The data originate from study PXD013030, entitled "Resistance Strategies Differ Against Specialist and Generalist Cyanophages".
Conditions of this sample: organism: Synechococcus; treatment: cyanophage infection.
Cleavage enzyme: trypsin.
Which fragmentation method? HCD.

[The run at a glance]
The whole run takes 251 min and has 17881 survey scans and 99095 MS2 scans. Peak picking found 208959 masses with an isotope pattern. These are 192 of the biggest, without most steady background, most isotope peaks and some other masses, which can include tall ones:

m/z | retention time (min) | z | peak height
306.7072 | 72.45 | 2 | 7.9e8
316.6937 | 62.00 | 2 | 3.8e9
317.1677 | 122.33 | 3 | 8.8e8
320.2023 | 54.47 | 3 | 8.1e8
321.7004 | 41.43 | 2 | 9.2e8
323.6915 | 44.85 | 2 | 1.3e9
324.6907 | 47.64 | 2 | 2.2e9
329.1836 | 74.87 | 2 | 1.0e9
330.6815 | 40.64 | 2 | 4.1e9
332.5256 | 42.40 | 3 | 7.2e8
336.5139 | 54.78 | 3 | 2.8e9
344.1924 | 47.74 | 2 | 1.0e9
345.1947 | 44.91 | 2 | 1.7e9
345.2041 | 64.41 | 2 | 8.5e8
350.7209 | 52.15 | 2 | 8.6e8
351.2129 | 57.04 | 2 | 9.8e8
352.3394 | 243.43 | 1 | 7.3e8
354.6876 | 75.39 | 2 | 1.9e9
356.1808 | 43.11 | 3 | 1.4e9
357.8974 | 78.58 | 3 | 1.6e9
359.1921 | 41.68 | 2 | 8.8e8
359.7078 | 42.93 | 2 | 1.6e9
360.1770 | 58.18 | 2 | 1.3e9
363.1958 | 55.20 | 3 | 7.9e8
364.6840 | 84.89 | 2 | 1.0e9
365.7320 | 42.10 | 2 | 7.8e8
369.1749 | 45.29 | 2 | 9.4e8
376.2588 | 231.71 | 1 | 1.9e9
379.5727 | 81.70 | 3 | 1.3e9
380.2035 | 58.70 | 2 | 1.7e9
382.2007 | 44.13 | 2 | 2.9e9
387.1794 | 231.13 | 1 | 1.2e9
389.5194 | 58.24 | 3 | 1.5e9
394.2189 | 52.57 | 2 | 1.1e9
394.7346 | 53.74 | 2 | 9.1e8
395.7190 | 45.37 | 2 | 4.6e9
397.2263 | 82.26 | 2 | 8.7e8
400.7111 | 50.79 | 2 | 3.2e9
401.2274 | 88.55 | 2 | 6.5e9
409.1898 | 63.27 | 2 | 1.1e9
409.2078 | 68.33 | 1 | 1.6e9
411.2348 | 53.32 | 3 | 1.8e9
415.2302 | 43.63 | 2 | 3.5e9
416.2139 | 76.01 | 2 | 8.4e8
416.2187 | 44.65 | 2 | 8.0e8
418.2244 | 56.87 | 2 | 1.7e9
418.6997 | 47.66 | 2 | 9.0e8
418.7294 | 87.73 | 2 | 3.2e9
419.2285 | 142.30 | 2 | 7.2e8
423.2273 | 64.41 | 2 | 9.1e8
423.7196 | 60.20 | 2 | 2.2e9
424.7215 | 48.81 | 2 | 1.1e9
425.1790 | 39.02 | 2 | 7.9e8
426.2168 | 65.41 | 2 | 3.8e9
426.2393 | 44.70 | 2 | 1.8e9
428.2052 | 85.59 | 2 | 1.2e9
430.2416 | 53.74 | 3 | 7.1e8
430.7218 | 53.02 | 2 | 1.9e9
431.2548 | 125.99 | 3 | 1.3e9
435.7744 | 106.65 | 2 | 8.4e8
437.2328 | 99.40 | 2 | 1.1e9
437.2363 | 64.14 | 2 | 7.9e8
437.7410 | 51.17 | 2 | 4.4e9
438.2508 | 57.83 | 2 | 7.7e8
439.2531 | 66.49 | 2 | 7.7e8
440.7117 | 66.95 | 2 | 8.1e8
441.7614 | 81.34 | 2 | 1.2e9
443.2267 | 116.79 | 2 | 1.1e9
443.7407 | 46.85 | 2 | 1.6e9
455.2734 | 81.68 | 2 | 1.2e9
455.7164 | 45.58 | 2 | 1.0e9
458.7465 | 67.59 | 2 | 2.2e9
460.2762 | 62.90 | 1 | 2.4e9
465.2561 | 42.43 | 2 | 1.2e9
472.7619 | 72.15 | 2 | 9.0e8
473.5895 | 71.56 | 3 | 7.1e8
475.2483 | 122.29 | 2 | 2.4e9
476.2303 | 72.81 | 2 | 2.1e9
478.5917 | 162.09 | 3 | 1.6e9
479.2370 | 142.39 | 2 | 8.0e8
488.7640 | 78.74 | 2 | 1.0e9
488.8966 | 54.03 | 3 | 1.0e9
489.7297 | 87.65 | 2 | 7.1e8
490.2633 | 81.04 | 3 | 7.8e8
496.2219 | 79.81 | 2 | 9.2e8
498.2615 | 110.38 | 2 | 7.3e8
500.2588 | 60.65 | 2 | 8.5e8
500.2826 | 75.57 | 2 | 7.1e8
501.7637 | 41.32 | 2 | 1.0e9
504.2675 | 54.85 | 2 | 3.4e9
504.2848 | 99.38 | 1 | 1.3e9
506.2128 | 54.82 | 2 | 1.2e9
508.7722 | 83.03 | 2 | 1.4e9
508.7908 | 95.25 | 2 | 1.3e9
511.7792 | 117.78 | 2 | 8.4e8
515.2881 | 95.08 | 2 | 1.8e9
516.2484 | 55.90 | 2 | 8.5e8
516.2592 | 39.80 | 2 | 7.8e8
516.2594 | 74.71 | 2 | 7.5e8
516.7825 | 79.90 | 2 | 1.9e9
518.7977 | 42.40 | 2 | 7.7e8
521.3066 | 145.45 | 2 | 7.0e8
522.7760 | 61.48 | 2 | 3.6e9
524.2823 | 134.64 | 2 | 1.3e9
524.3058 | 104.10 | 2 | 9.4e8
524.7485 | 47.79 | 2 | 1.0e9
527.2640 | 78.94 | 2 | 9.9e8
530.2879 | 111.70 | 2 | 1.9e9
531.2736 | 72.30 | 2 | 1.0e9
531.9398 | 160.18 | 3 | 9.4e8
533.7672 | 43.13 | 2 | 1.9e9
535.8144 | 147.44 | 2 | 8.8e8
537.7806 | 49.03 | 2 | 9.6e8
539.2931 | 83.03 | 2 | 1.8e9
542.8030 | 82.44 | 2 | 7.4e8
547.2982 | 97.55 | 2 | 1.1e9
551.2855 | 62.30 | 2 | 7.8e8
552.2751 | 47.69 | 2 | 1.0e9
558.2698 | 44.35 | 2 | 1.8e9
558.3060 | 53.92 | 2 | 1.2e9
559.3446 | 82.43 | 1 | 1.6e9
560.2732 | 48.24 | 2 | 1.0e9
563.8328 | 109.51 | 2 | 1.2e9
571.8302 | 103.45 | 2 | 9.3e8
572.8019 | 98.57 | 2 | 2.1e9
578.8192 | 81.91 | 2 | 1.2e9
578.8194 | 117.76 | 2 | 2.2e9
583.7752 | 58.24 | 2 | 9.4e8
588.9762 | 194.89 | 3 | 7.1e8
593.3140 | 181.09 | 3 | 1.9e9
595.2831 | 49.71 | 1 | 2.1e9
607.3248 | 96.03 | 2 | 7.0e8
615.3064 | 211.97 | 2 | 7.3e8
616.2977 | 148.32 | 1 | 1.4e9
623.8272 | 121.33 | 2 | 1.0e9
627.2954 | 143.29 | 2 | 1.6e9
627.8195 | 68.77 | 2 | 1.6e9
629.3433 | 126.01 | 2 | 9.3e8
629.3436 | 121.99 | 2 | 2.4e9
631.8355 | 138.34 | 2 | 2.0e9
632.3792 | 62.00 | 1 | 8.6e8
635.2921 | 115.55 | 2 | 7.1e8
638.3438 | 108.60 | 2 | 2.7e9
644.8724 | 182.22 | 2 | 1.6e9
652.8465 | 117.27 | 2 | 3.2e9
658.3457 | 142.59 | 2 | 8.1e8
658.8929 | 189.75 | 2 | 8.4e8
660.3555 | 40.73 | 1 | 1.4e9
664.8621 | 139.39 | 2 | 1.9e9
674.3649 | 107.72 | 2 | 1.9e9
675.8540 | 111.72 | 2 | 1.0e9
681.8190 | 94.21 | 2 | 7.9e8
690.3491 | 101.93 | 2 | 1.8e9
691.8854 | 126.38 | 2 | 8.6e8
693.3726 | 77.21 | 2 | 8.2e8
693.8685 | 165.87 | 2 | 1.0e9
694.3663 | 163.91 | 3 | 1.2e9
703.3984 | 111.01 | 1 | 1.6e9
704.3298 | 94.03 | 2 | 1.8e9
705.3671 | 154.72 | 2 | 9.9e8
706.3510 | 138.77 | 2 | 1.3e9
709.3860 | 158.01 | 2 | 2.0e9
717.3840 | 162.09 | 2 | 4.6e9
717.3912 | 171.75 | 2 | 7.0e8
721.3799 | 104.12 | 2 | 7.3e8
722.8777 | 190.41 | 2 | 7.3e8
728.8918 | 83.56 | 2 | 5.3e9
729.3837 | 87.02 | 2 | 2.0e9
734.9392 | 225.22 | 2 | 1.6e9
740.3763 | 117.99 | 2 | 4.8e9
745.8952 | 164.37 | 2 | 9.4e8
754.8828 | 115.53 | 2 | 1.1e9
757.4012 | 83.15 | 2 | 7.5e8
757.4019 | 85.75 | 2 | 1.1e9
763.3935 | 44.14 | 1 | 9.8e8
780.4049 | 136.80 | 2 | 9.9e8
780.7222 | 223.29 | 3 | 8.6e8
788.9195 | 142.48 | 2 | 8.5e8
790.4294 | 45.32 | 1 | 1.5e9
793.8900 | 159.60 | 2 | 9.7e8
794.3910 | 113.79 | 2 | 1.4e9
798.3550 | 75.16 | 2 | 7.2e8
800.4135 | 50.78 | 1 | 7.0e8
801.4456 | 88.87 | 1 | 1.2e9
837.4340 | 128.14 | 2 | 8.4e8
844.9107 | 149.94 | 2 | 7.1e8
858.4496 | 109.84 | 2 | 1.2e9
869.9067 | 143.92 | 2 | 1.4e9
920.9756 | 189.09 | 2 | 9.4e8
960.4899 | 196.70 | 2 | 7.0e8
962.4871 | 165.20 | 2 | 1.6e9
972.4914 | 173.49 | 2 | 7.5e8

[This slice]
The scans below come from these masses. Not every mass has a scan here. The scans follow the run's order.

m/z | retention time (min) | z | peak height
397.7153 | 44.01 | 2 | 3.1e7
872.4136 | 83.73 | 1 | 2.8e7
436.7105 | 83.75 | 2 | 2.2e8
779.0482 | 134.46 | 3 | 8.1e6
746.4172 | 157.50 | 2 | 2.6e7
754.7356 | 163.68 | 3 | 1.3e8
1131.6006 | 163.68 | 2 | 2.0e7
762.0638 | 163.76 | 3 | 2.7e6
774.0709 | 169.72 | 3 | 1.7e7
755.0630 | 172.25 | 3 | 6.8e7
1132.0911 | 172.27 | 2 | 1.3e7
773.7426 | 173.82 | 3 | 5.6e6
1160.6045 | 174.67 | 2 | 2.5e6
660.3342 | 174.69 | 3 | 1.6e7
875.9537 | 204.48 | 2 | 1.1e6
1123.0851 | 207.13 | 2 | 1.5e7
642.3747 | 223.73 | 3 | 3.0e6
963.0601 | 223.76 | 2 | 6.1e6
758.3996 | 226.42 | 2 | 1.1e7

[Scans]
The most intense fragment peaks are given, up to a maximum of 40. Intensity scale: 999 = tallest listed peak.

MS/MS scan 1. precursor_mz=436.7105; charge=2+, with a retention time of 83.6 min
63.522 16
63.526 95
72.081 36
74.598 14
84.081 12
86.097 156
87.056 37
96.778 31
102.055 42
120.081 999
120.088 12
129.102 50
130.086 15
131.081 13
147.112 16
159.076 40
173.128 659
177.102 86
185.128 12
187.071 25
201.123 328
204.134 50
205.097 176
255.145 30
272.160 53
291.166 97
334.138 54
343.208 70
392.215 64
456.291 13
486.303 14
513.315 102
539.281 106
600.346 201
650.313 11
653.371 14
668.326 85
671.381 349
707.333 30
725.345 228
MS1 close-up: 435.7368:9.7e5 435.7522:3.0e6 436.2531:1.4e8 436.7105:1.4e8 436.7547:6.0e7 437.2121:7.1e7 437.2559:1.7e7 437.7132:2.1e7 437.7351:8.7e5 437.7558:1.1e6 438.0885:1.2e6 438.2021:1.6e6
Labelled peaks:
147.112	y1 +K
204.134	y2 +G
291.166	y3 +S
392.215	y4 +T
539.281	y5 +F
668.326	y6 +E
725.345	y7 +G
205.097	b2 +FG
334.138	b3 +E
129.102	y1-H2O
130.086	y1-NH3
650.313	y6-H2O
707.333	y7-H2O
177.102	a2
159.076	int GE-CO
187.071	int GE
84.081	immonium K-NH3
102.055	immonium E
120.081	immonium F
First choice: FGEFTSGK (prob. 99%)

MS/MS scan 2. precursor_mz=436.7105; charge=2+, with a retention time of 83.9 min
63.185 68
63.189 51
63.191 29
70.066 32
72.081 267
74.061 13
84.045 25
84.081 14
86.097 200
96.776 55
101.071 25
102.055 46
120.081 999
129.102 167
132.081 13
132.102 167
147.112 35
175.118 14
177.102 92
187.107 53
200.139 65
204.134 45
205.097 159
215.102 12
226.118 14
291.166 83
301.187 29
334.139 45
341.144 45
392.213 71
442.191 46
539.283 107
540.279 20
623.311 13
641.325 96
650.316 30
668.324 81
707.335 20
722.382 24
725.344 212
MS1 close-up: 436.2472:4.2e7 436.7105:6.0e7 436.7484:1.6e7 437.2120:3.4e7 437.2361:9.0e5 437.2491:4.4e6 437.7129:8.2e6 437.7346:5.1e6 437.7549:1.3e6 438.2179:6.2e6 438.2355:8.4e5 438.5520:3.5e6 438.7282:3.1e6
The same precursor as scan 1 and at about the same time. Recurring here: that scan's b3, y1, y2, y3, y4, y5, y6 and y7.
Labelled peaks:
147.112	y1 +K
204.134	y2 +G
291.166	y3 +S
392.213	y4 +T
539.283	y5 +F
668.324	y6 +E
725.344	y7 +G
205.097	b2 +FG
334.139	b3 +E
129.102	y1-H2O
187.107	y2-NH3
650.316	y6-H2O
707.335	y7-H2O
177.102	a2
74.061	immonium T
84.045	immonium E-H2O
84.081	immonium K-NH3
102.055	immonium E
120.081	immonium F
First choice: FGEFTSGK (prob. 99%)

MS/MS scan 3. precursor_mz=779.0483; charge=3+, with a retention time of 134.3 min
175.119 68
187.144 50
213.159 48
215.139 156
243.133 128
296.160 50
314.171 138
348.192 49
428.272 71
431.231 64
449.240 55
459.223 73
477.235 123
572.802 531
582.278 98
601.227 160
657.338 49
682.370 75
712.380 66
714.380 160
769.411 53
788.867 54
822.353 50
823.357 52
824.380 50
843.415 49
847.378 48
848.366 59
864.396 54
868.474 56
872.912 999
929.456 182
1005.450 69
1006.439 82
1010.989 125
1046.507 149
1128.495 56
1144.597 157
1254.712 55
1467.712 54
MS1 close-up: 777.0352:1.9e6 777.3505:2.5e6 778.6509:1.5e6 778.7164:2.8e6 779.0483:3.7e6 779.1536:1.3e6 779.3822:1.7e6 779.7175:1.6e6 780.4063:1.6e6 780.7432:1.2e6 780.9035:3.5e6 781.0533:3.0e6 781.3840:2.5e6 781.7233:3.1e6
Labelled peaks:
175.119	y1 +R
428.272	y3 +RP
657.338	y5 +ND
1144.597	y10
572.802	y10 2+
788.867	y14 2+
824.380	y15 2+ +A
872.912	y16 2+ +P
929.456	y17 2+ +L
1010.989	y18 2+ +Y
1046.507	y19 2+ +A
243.133	b2 +EL
314.171	b3 +A
477.235	b4 +Y
864.396	y16-NH3 2+
296.160	b3-H2O
459.223	b4-H2O
215.139	a2
449.240	a4
348.192	int LAY
601.227	int PAGEMD
First choice: ELAYLPAGEMDPHGVPNDRPR isolated at M+1 (prob. 99%)

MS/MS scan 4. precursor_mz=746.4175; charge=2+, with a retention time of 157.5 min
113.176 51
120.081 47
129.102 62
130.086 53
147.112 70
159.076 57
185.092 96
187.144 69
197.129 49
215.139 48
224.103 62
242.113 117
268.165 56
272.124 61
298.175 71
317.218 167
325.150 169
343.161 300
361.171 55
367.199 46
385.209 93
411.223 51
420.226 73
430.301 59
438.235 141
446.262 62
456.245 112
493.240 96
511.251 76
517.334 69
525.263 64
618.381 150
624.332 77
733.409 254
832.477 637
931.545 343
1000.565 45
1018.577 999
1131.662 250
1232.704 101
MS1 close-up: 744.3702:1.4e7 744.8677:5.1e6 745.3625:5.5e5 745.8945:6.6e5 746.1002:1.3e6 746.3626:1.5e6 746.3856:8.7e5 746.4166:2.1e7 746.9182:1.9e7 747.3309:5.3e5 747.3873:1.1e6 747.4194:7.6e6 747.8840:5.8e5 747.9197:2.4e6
Labelled peaks:
147.112	y1 +K
317.218	y3 +GI
430.301	y4 +I
517.334	y5 +S
618.381	y6 +T
733.409	y7 +D
832.477	y8 +V
931.545	y9 +V
1018.577	y10 +S
1131.662	y11 +L
1232.704	y12 +T
159.076	b2 +AS
361.171	b4 +TT
129.102	y1-H2O
130.086	y1-NH3
1000.565	y10-H2O
242.113	b3-H2O
343.161	b4-H2O
456.245	b5-H2O
187.144	int TL-CO
197.129	int TL-H2O
215.139	int TL
First choice: ASTTLSVVDTSIGIK (prob. 99%)

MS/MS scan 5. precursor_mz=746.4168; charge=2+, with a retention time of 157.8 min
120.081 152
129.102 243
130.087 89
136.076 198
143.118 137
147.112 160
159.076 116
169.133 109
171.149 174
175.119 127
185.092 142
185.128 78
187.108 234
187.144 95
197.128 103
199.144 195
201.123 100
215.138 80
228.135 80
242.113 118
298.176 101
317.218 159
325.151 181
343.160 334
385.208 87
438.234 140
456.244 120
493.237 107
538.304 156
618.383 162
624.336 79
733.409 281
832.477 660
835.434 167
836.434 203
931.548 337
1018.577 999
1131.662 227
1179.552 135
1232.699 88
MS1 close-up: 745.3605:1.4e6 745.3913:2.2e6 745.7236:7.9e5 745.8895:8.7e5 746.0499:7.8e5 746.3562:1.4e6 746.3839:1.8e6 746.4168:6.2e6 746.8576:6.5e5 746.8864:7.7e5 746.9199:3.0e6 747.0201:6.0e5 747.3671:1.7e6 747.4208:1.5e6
The same precursor as scan 4 and at about the same time. Shared peaks include scan 4's y3, y6, y7, y8, y9, y10, y11 and y12.
Labelled peaks:
147.112	y1 +K
317.218	y3 +GI
618.383	y6 +TSI
733.409	y7 +D
832.477	y8 +V
931.548	y9 +V
1018.577	y10 +S
1131.662	y11 +L
1232.699	y12 +T
159.076	b2 +AS
129.102	y1-H2O
130.087	y1-NH3
242.113	b3-H2O
343.160	b4-H2O
456.244	b5-H2O
171.149	int VV-CO
187.108	int SV
187.144	int TL-CO
197.128	int TL-H2O
199.144	int VV
201.123	int LS
215.138	int TL
First choice: ASTTLSVVDTSIGIK (prob. 99%)

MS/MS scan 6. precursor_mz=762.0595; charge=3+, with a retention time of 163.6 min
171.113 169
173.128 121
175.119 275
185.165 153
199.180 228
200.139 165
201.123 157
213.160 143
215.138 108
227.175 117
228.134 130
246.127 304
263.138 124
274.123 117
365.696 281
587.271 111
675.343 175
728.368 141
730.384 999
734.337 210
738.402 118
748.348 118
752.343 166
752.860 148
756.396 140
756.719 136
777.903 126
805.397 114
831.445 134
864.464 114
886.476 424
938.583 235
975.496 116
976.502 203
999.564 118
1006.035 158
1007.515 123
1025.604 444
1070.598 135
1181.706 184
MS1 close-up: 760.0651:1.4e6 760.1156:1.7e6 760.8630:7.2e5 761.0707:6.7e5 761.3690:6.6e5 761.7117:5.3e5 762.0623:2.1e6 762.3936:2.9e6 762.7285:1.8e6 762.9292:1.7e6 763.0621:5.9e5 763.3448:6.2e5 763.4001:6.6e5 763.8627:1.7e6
Labelled peaks:
175.119	y1 +R
730.384	y7
365.696	y7 2+
886.476	y9 +GV
999.564	y10 +L
1070.598	y11 +A
1006.035	y19 2+
274.123	b2 +C(cam)L
728.368	b13 2+
777.903	b14 2+ +V
975.496	b18-H2O 2+
246.127	a2
756.396	parent-NH3 3+
171.113	int GL
200.139	int LN-CO
228.134	int LN
First choice: C(cam)LNGLKETYIALGVPTQSAAR with a sodium ion in place of a proton (+21.982 Da); the site is not settled (prob. 40%); else other (prob. 60%)

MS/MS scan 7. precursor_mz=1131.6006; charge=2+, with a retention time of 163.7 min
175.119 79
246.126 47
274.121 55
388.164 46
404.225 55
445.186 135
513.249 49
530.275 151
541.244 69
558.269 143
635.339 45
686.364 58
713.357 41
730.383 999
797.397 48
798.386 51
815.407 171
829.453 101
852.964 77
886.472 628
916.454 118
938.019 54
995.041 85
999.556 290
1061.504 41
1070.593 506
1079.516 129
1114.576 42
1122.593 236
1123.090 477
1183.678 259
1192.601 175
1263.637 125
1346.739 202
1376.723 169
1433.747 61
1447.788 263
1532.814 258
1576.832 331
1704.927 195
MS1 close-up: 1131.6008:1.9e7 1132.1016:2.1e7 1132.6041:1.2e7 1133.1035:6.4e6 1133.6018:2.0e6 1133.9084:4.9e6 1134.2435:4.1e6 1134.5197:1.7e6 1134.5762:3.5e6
Labelled peaks:
175.119	y1 +R
404.225	y4 +SAA
730.383	y7 +PTQ
829.453	y8 +V
886.472	y9 +G
999.556	y10 +L
1070.593	y11 +A
1183.678	y12 +I
1346.739	y13 +Y
1447.788	y14 +T
1576.832	y15 +E
1704.927	y16 +K
852.964	y16 2+
938.019	y18 2+ +GL
995.041	y19 2+ +N
274.121	b2 +C(cam)L
388.164	b3 +N
445.186	b4 +G
558.269	b5 +L
686.364	b6 +K
815.407	b7 +E
916.454	b8 +T
1079.516	b9 +Y
1192.601	b10 +I
1263.637	b11 +A
1376.723	b12 +L
1433.747	b13 +G
1532.814	b14 +V
713.357	y7-NH3
541.244	b5-NH3
797.397	b7-H2O
798.386	b7-NH3
1061.504	b9-H2O
246.126	a2
530.275	a5
1122.593	parent-H2O 2+
1123.090	parent-NH3 2+
First choice: C(cam)LNGLKETYIALGVPTQSAAR (prob. 99%)

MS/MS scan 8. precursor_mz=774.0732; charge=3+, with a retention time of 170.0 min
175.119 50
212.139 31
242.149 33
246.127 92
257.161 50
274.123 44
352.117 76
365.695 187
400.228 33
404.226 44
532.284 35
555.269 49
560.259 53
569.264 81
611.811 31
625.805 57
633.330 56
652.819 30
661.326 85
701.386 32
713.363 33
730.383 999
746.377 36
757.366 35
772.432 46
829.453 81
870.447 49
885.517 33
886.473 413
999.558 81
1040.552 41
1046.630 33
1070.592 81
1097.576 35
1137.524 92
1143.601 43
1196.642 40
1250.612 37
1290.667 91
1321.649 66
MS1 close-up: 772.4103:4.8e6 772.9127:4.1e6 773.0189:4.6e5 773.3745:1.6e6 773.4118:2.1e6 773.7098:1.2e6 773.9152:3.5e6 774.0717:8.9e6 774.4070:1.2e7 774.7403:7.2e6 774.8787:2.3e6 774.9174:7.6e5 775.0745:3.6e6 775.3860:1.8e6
Relative to scan 7, this peptide measures about 58.01 Da heavier. Shared peaks include scan 7's b2, y1, y4, y7, y8, y9, y10 and y11. Shifted by that mass: that scan's b9 to 1137.524, b10 to 1250.612, b11 to 1321.649.
Labelled peaks:
175.119	y1 +R
404.226	y4 +SAA
532.284	y5 +Q
633.330	y6 +T
730.383	y7 +P
365.695	y7 2+
829.453	y8 +V
886.473	y9 +G
999.558	y10 +L
1070.592	y11 +A
274.123	b2 +C(cam)L
1137.524	b9
569.264	b9 2+
1250.612	b10 +I
625.805	b10 2+
1321.649	b11 +A
661.326	b11 2+
746.377	b13 2+ +LG
713.363	y7-NH3
560.259	b9-H2O 2+
652.819	b11-NH3 2+
246.127	a2
242.149	int ALG
First choice: C(cam)LNGLK(cm)ETYIALGVPTQSAAR (prob. 65%); else other (prob. 35%)

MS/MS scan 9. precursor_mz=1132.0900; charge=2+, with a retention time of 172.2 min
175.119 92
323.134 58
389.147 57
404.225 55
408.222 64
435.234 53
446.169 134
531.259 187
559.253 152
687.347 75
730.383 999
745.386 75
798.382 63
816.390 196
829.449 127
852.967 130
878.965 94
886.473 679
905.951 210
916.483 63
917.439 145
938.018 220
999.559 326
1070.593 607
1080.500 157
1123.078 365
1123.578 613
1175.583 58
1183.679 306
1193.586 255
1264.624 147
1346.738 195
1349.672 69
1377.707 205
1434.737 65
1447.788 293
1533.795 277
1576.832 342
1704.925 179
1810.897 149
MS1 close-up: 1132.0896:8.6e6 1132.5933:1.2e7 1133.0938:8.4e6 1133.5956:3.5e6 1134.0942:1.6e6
Relative to scan 7, this peptide measures about 0.98 Da heavier. Recurring here: that scan's y11, y12, y13, y14, y15, y16, y16 2+ and y18 2+. Shifted by that mass: that scan's b3 to 389.147, b4 to 446.169, b5 to 559.253, b6 to 687.347, b7 to 816.390.
Labelled peaks:
175.119	y1 +R
404.225	y4 +SAA
730.383	y7 +PTQ
829.449	y8 +V
886.473	y9 +G
999.559	y10 +L
1070.593	y11 +A
1183.679	y12 +I
1346.738	y13 +Y
1447.788	y14 +T
1576.832	y15 +E
1704.925	y16 +K
852.967	y16 2+
938.018	y18 2+ +GL
389.147	b3 +C(cam)LN(deam)
446.169	b4 +G
559.253	b5 +L
687.347	b6 +K
816.390	b7 +E
917.439	b8 +T
1080.500	b9 +Y
1193.586	b10 +I
1264.624	b11 +A
1377.707	b12 +L
1434.737	b13 +G
1533.795	b14 +V
798.382	b7-H2O
1175.583	b10-H2O
531.259	a5
1123.078	parent-H2O 2+
1123.578	parent-NH3 2+
First choice: C(cam)LN(deam)GLKETYIALGVPTQSAAR (prob. 98%)

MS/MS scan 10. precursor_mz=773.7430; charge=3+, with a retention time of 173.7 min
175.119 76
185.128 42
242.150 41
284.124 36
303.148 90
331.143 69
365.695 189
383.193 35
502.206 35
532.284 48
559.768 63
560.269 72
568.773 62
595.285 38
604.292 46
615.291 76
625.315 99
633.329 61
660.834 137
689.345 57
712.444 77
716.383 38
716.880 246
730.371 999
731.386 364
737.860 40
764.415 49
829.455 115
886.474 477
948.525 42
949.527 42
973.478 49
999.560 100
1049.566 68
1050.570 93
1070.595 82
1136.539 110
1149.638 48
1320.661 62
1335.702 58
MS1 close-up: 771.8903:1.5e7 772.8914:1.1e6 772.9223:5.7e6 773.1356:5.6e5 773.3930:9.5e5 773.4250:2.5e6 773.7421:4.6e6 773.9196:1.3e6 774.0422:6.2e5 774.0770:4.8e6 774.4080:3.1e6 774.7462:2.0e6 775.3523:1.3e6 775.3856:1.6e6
Compared with scan 7, this peptide measures about 57.02 Da heavier. Shared peaks include that scan's y1, y8, y9, y10 and y11. Shifted by that mass: that scan's b2 to 331.143, b4 to 502.206, b5 to 615.291, b8 to 973.478, b9 to 1136.539.
Labelled peaks:
175.119	y1 +R
532.284	y5
633.329	y6 +T
365.695	y7 2+ +P
829.455	y8 +V
886.474	y9 +G
999.560	y10 +L
1070.595	y11 +A
331.143	b2 +(cam)-C(cam)L
502.206	b4 +NG
615.291	b5 +L
973.478	b8 +KET
1136.539	b9 +Y
568.773	b9 2+
625.315	b10 2+ +I
1320.661	b11 +A
660.834	b11 2+
559.768	b9-H2O 2+
303.148	a2
185.128	int IA
242.150	int ALG
560.269	b9-H2O 2+ M+1
First choice: (cam)-C(cam)LNGLKETYIALGVPTQSAAR (prob. 70%); else other (prob. 30%)

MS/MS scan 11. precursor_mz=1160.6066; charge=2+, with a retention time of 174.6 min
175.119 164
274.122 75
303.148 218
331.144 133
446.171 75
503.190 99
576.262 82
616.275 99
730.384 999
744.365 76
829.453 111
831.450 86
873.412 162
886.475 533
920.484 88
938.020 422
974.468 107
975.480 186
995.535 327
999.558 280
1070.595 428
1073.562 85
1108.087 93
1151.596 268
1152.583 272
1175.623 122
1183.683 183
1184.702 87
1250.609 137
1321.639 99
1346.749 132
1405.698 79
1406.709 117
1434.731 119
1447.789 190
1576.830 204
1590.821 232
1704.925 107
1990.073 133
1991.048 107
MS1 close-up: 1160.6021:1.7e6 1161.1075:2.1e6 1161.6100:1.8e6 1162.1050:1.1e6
Labelled peaks: none made
First choice: no confident match

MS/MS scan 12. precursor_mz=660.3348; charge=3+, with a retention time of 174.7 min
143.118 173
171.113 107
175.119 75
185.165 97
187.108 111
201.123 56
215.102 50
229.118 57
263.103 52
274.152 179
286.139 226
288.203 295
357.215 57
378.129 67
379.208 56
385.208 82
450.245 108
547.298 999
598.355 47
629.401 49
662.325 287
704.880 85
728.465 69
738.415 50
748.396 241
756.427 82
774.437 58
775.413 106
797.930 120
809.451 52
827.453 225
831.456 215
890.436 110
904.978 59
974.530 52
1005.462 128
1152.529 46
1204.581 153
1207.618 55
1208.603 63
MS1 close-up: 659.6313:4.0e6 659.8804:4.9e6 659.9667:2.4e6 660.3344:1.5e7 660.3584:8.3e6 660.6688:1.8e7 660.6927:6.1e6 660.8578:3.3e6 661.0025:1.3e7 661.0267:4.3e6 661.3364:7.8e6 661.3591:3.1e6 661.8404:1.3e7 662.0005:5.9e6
Labelled peaks:
175.119	y1 +R
379.208	y3 +GF
450.245	y4 +A
547.298	y5 +P
274.152	y5 2+
662.325	y6 +D
775.413	y7 +L
890.436	y8 +D
1005.462	y9 +D
1152.529	y10 +F
598.355	b6
756.427	b8 +GT
827.453	b9 +A
974.530	b10 +F
1204.581	b12 +DD
738.415	b8-H2O
809.451	b9-H2O
143.118	int GI-CO
171.113	int GI
201.123	int DL-CO
229.118	int DL
263.103	int FD
378.129	int FDD
First choice: KVGIEAGTAFDDLDPAGFR (prob. 99%)

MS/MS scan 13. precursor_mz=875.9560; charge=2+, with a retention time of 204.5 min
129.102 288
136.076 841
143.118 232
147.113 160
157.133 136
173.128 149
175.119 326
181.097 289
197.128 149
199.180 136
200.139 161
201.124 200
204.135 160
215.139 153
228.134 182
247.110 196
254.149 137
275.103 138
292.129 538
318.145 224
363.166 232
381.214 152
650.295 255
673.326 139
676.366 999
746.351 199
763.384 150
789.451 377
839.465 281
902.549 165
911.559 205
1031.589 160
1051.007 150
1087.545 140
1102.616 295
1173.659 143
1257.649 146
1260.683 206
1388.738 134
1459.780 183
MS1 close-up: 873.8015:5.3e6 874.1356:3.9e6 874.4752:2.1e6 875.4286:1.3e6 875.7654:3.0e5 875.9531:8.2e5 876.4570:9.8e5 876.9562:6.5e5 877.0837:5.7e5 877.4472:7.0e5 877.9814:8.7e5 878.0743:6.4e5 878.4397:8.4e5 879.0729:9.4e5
Labelled peaks:
147.113	y1 +K
676.366	y5
789.451	y6 +L
1102.616	y9 +AEI
1173.659	y10 +A
1260.683	y11 +S
1388.738	y13 +GA
1459.780	y14 +A
292.129	b2 +YQ
363.166	b3 +A
129.102	y1-H2O
275.103	b2-NH3
136.076	immonium Y
First choice: YQAGASAAEILPD(cam)FLK (prob. 65%); else YQAGASAAEILPDFLK(cam) (prob. 5%); else other (prob. 30%)

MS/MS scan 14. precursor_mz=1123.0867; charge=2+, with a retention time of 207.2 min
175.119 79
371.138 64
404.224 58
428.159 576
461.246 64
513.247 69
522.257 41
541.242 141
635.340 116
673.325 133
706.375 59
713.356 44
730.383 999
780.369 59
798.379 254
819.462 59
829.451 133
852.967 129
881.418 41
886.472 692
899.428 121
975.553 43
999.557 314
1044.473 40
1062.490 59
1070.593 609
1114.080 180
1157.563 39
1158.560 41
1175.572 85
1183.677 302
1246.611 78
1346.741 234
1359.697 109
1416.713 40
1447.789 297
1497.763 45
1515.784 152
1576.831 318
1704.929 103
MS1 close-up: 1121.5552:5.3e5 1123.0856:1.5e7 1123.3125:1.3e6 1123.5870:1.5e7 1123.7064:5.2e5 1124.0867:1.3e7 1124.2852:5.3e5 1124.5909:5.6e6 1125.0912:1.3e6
Compared with scan 7, the neutral mass is about 17.03 Da lighter. Recurring here: scan 7's y10, y11, y12, y13, y14, y15, y16 and y16 2+. Moved by the same mass: scan 7's b3 to 371.138, b4 to 428.159, b5 to 541.242, b7 to 798.379, b8 to 899.428.
Labelled peaks:
175.119	y1 +R
404.224	y4 +SAA
730.383	y7 +PTQ
829.451	y8 +V
886.472	y9 +G
999.557	y10 +L
1070.593	y11 +A
1183.677	y12 +I
1346.741	y13 +Y
1447.789	y14 +T
1576.831	y15 +E
1704.929	y16 +K
852.967	y16 2+
371.138	b3 +C(cam)LN(-nh3)
428.159	b4 +G
541.242	b5 +L
798.379	b7 +KE
899.428	b8 +T
1062.490	b9 +Y
1175.572	b10 +I
1246.611	b11 +A
1359.697	b12 +L
1416.713	b13 +G
1515.784	b14 +V
713.356	y7-NH3
780.369	b7-H2O
881.418	b8-H2O
1044.473	b9-H2O
1157.563	b10-H2O
1497.763	b14-H2O
513.247	a5
1114.080	parent-H2O 2+
522.257	int KETY
1158.560	b10-H2O M+1
First choice: C(cam)LN(-nh3)GLKETYIALGVPTQSAAR (prob. 75%); else other (prob. 25%)

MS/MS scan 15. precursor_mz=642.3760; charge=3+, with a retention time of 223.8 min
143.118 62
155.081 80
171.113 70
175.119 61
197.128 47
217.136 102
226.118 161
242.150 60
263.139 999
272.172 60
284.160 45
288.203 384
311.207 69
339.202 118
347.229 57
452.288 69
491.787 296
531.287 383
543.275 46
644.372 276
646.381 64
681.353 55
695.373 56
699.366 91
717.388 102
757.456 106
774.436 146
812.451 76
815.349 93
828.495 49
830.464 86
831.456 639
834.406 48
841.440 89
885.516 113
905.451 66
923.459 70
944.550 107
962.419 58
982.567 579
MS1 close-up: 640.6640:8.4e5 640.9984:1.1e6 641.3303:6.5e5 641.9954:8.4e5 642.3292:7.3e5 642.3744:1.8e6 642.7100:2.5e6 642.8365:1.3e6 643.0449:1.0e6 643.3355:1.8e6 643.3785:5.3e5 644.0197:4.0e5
Labelled peaks:
175.119	y1 +R
288.203	y2 +I
531.287	y5 +GAD
644.372	y6 +I
757.456	y7 +L
828.495	y8 +A
885.516	y9 +G
982.567	y10 +P
491.787	y10 2+
830.464	b9
284.160	b3-H2O
543.275	b6-H2O
699.366	b8-H2O
812.451	b9-H2O
143.118	int AV-CO
155.081	int PG
171.113	int AV
226.118	int PGA
339.202	int LPGA
452.288	int PGALI
First choice: TSITSAVGLLPGALIGADIR (prob. 99%)
Likely interfering peptide: AAVSADSSGSFIGGGELASLK/3 at m/z 641.99, with b3 242.150, y3 347.229, y8 774.436, y9 831.456

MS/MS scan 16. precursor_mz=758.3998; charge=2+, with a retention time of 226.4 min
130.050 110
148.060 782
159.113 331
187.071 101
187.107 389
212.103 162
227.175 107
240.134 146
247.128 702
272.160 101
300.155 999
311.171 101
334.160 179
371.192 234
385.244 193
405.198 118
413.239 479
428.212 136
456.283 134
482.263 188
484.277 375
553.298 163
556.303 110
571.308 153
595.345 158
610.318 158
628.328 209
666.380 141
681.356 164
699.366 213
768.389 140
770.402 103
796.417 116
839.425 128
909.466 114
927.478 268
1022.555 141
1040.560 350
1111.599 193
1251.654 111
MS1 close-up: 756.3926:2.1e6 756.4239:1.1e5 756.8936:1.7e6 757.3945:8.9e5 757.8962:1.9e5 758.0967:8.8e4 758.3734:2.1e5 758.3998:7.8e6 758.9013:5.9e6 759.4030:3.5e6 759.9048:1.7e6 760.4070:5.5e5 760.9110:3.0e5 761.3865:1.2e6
Labelled peaks:
148.060	y1 +E
247.128	y2 +V
334.160	y3 +S
405.198	y4 +A
187.071	b2 +AD
300.155	b3 +L
413.239	b4 +L
484.277	b5 +A
571.308	b6 +S
927.478	b9 +LDQ
1040.560	b10 +L
1111.599	b11 +A
130.050	y1-H2O
699.366	y7-H2O
553.298	b6-H2O
666.380	b7-H2O
909.466	b9-H2O
1022.555	b10-H2O
1251.654	b13-H2O
272.160	a3
385.244	a4
456.283	a5
159.113	int SV-CO
187.107	int SV
227.175	int LL
428.212	int DQLA
First choice: ADLLASLDQLAASVE (prob. 99%)

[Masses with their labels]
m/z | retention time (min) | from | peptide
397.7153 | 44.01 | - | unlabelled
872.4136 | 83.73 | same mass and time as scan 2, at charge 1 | FGEFTSGK
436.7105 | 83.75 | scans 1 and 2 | FGEFTSGK
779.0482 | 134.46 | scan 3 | ELAYLPAGEMDPHGVPNDRPR isolated at M+1
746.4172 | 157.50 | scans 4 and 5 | ASTTLSVVDTSIGIK
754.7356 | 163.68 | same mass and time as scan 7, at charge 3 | C(cam)LNGLKETYIALGVPTQSAAR
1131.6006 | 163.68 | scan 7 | C(cam)LNGLKETYIALGVPTQSAAR
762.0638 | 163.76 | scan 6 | C(cam)LNGLKETYIALGVPTQSAAR and a sodium ion in place of a proton (+21.982 Da), position not fixed by the fragments (only a guess)
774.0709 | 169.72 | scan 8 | C(cam)LNGLK(cm)ETYIALGVPTQSAAR (uncertain)
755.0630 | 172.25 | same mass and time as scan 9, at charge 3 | C(cam)LN(deam)GLKETYIALGVPTQSAAR
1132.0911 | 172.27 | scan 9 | C(cam)LN(deam)GLKETYIALGVPTQSAAR
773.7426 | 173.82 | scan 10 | (cam)-C(cam)LNGLKETYIALGVPTQSAAR (uncertain)
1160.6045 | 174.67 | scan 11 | unlabelled
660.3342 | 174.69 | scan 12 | KVGIEAGTAFDDLDPAGFR
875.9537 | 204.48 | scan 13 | YQAGASAAEILPD(cam)FLK (uncertain)
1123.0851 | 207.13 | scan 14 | C(cam)LN(-nh3)GLKETYIALGVPTQSAAR (uncertain)
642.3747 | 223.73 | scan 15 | TSITSAVGLLPGALIGADIR
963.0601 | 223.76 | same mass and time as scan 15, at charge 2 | TSITSAVGLLPGALIGADIR
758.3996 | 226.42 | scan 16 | ADLLASLDQLAASVE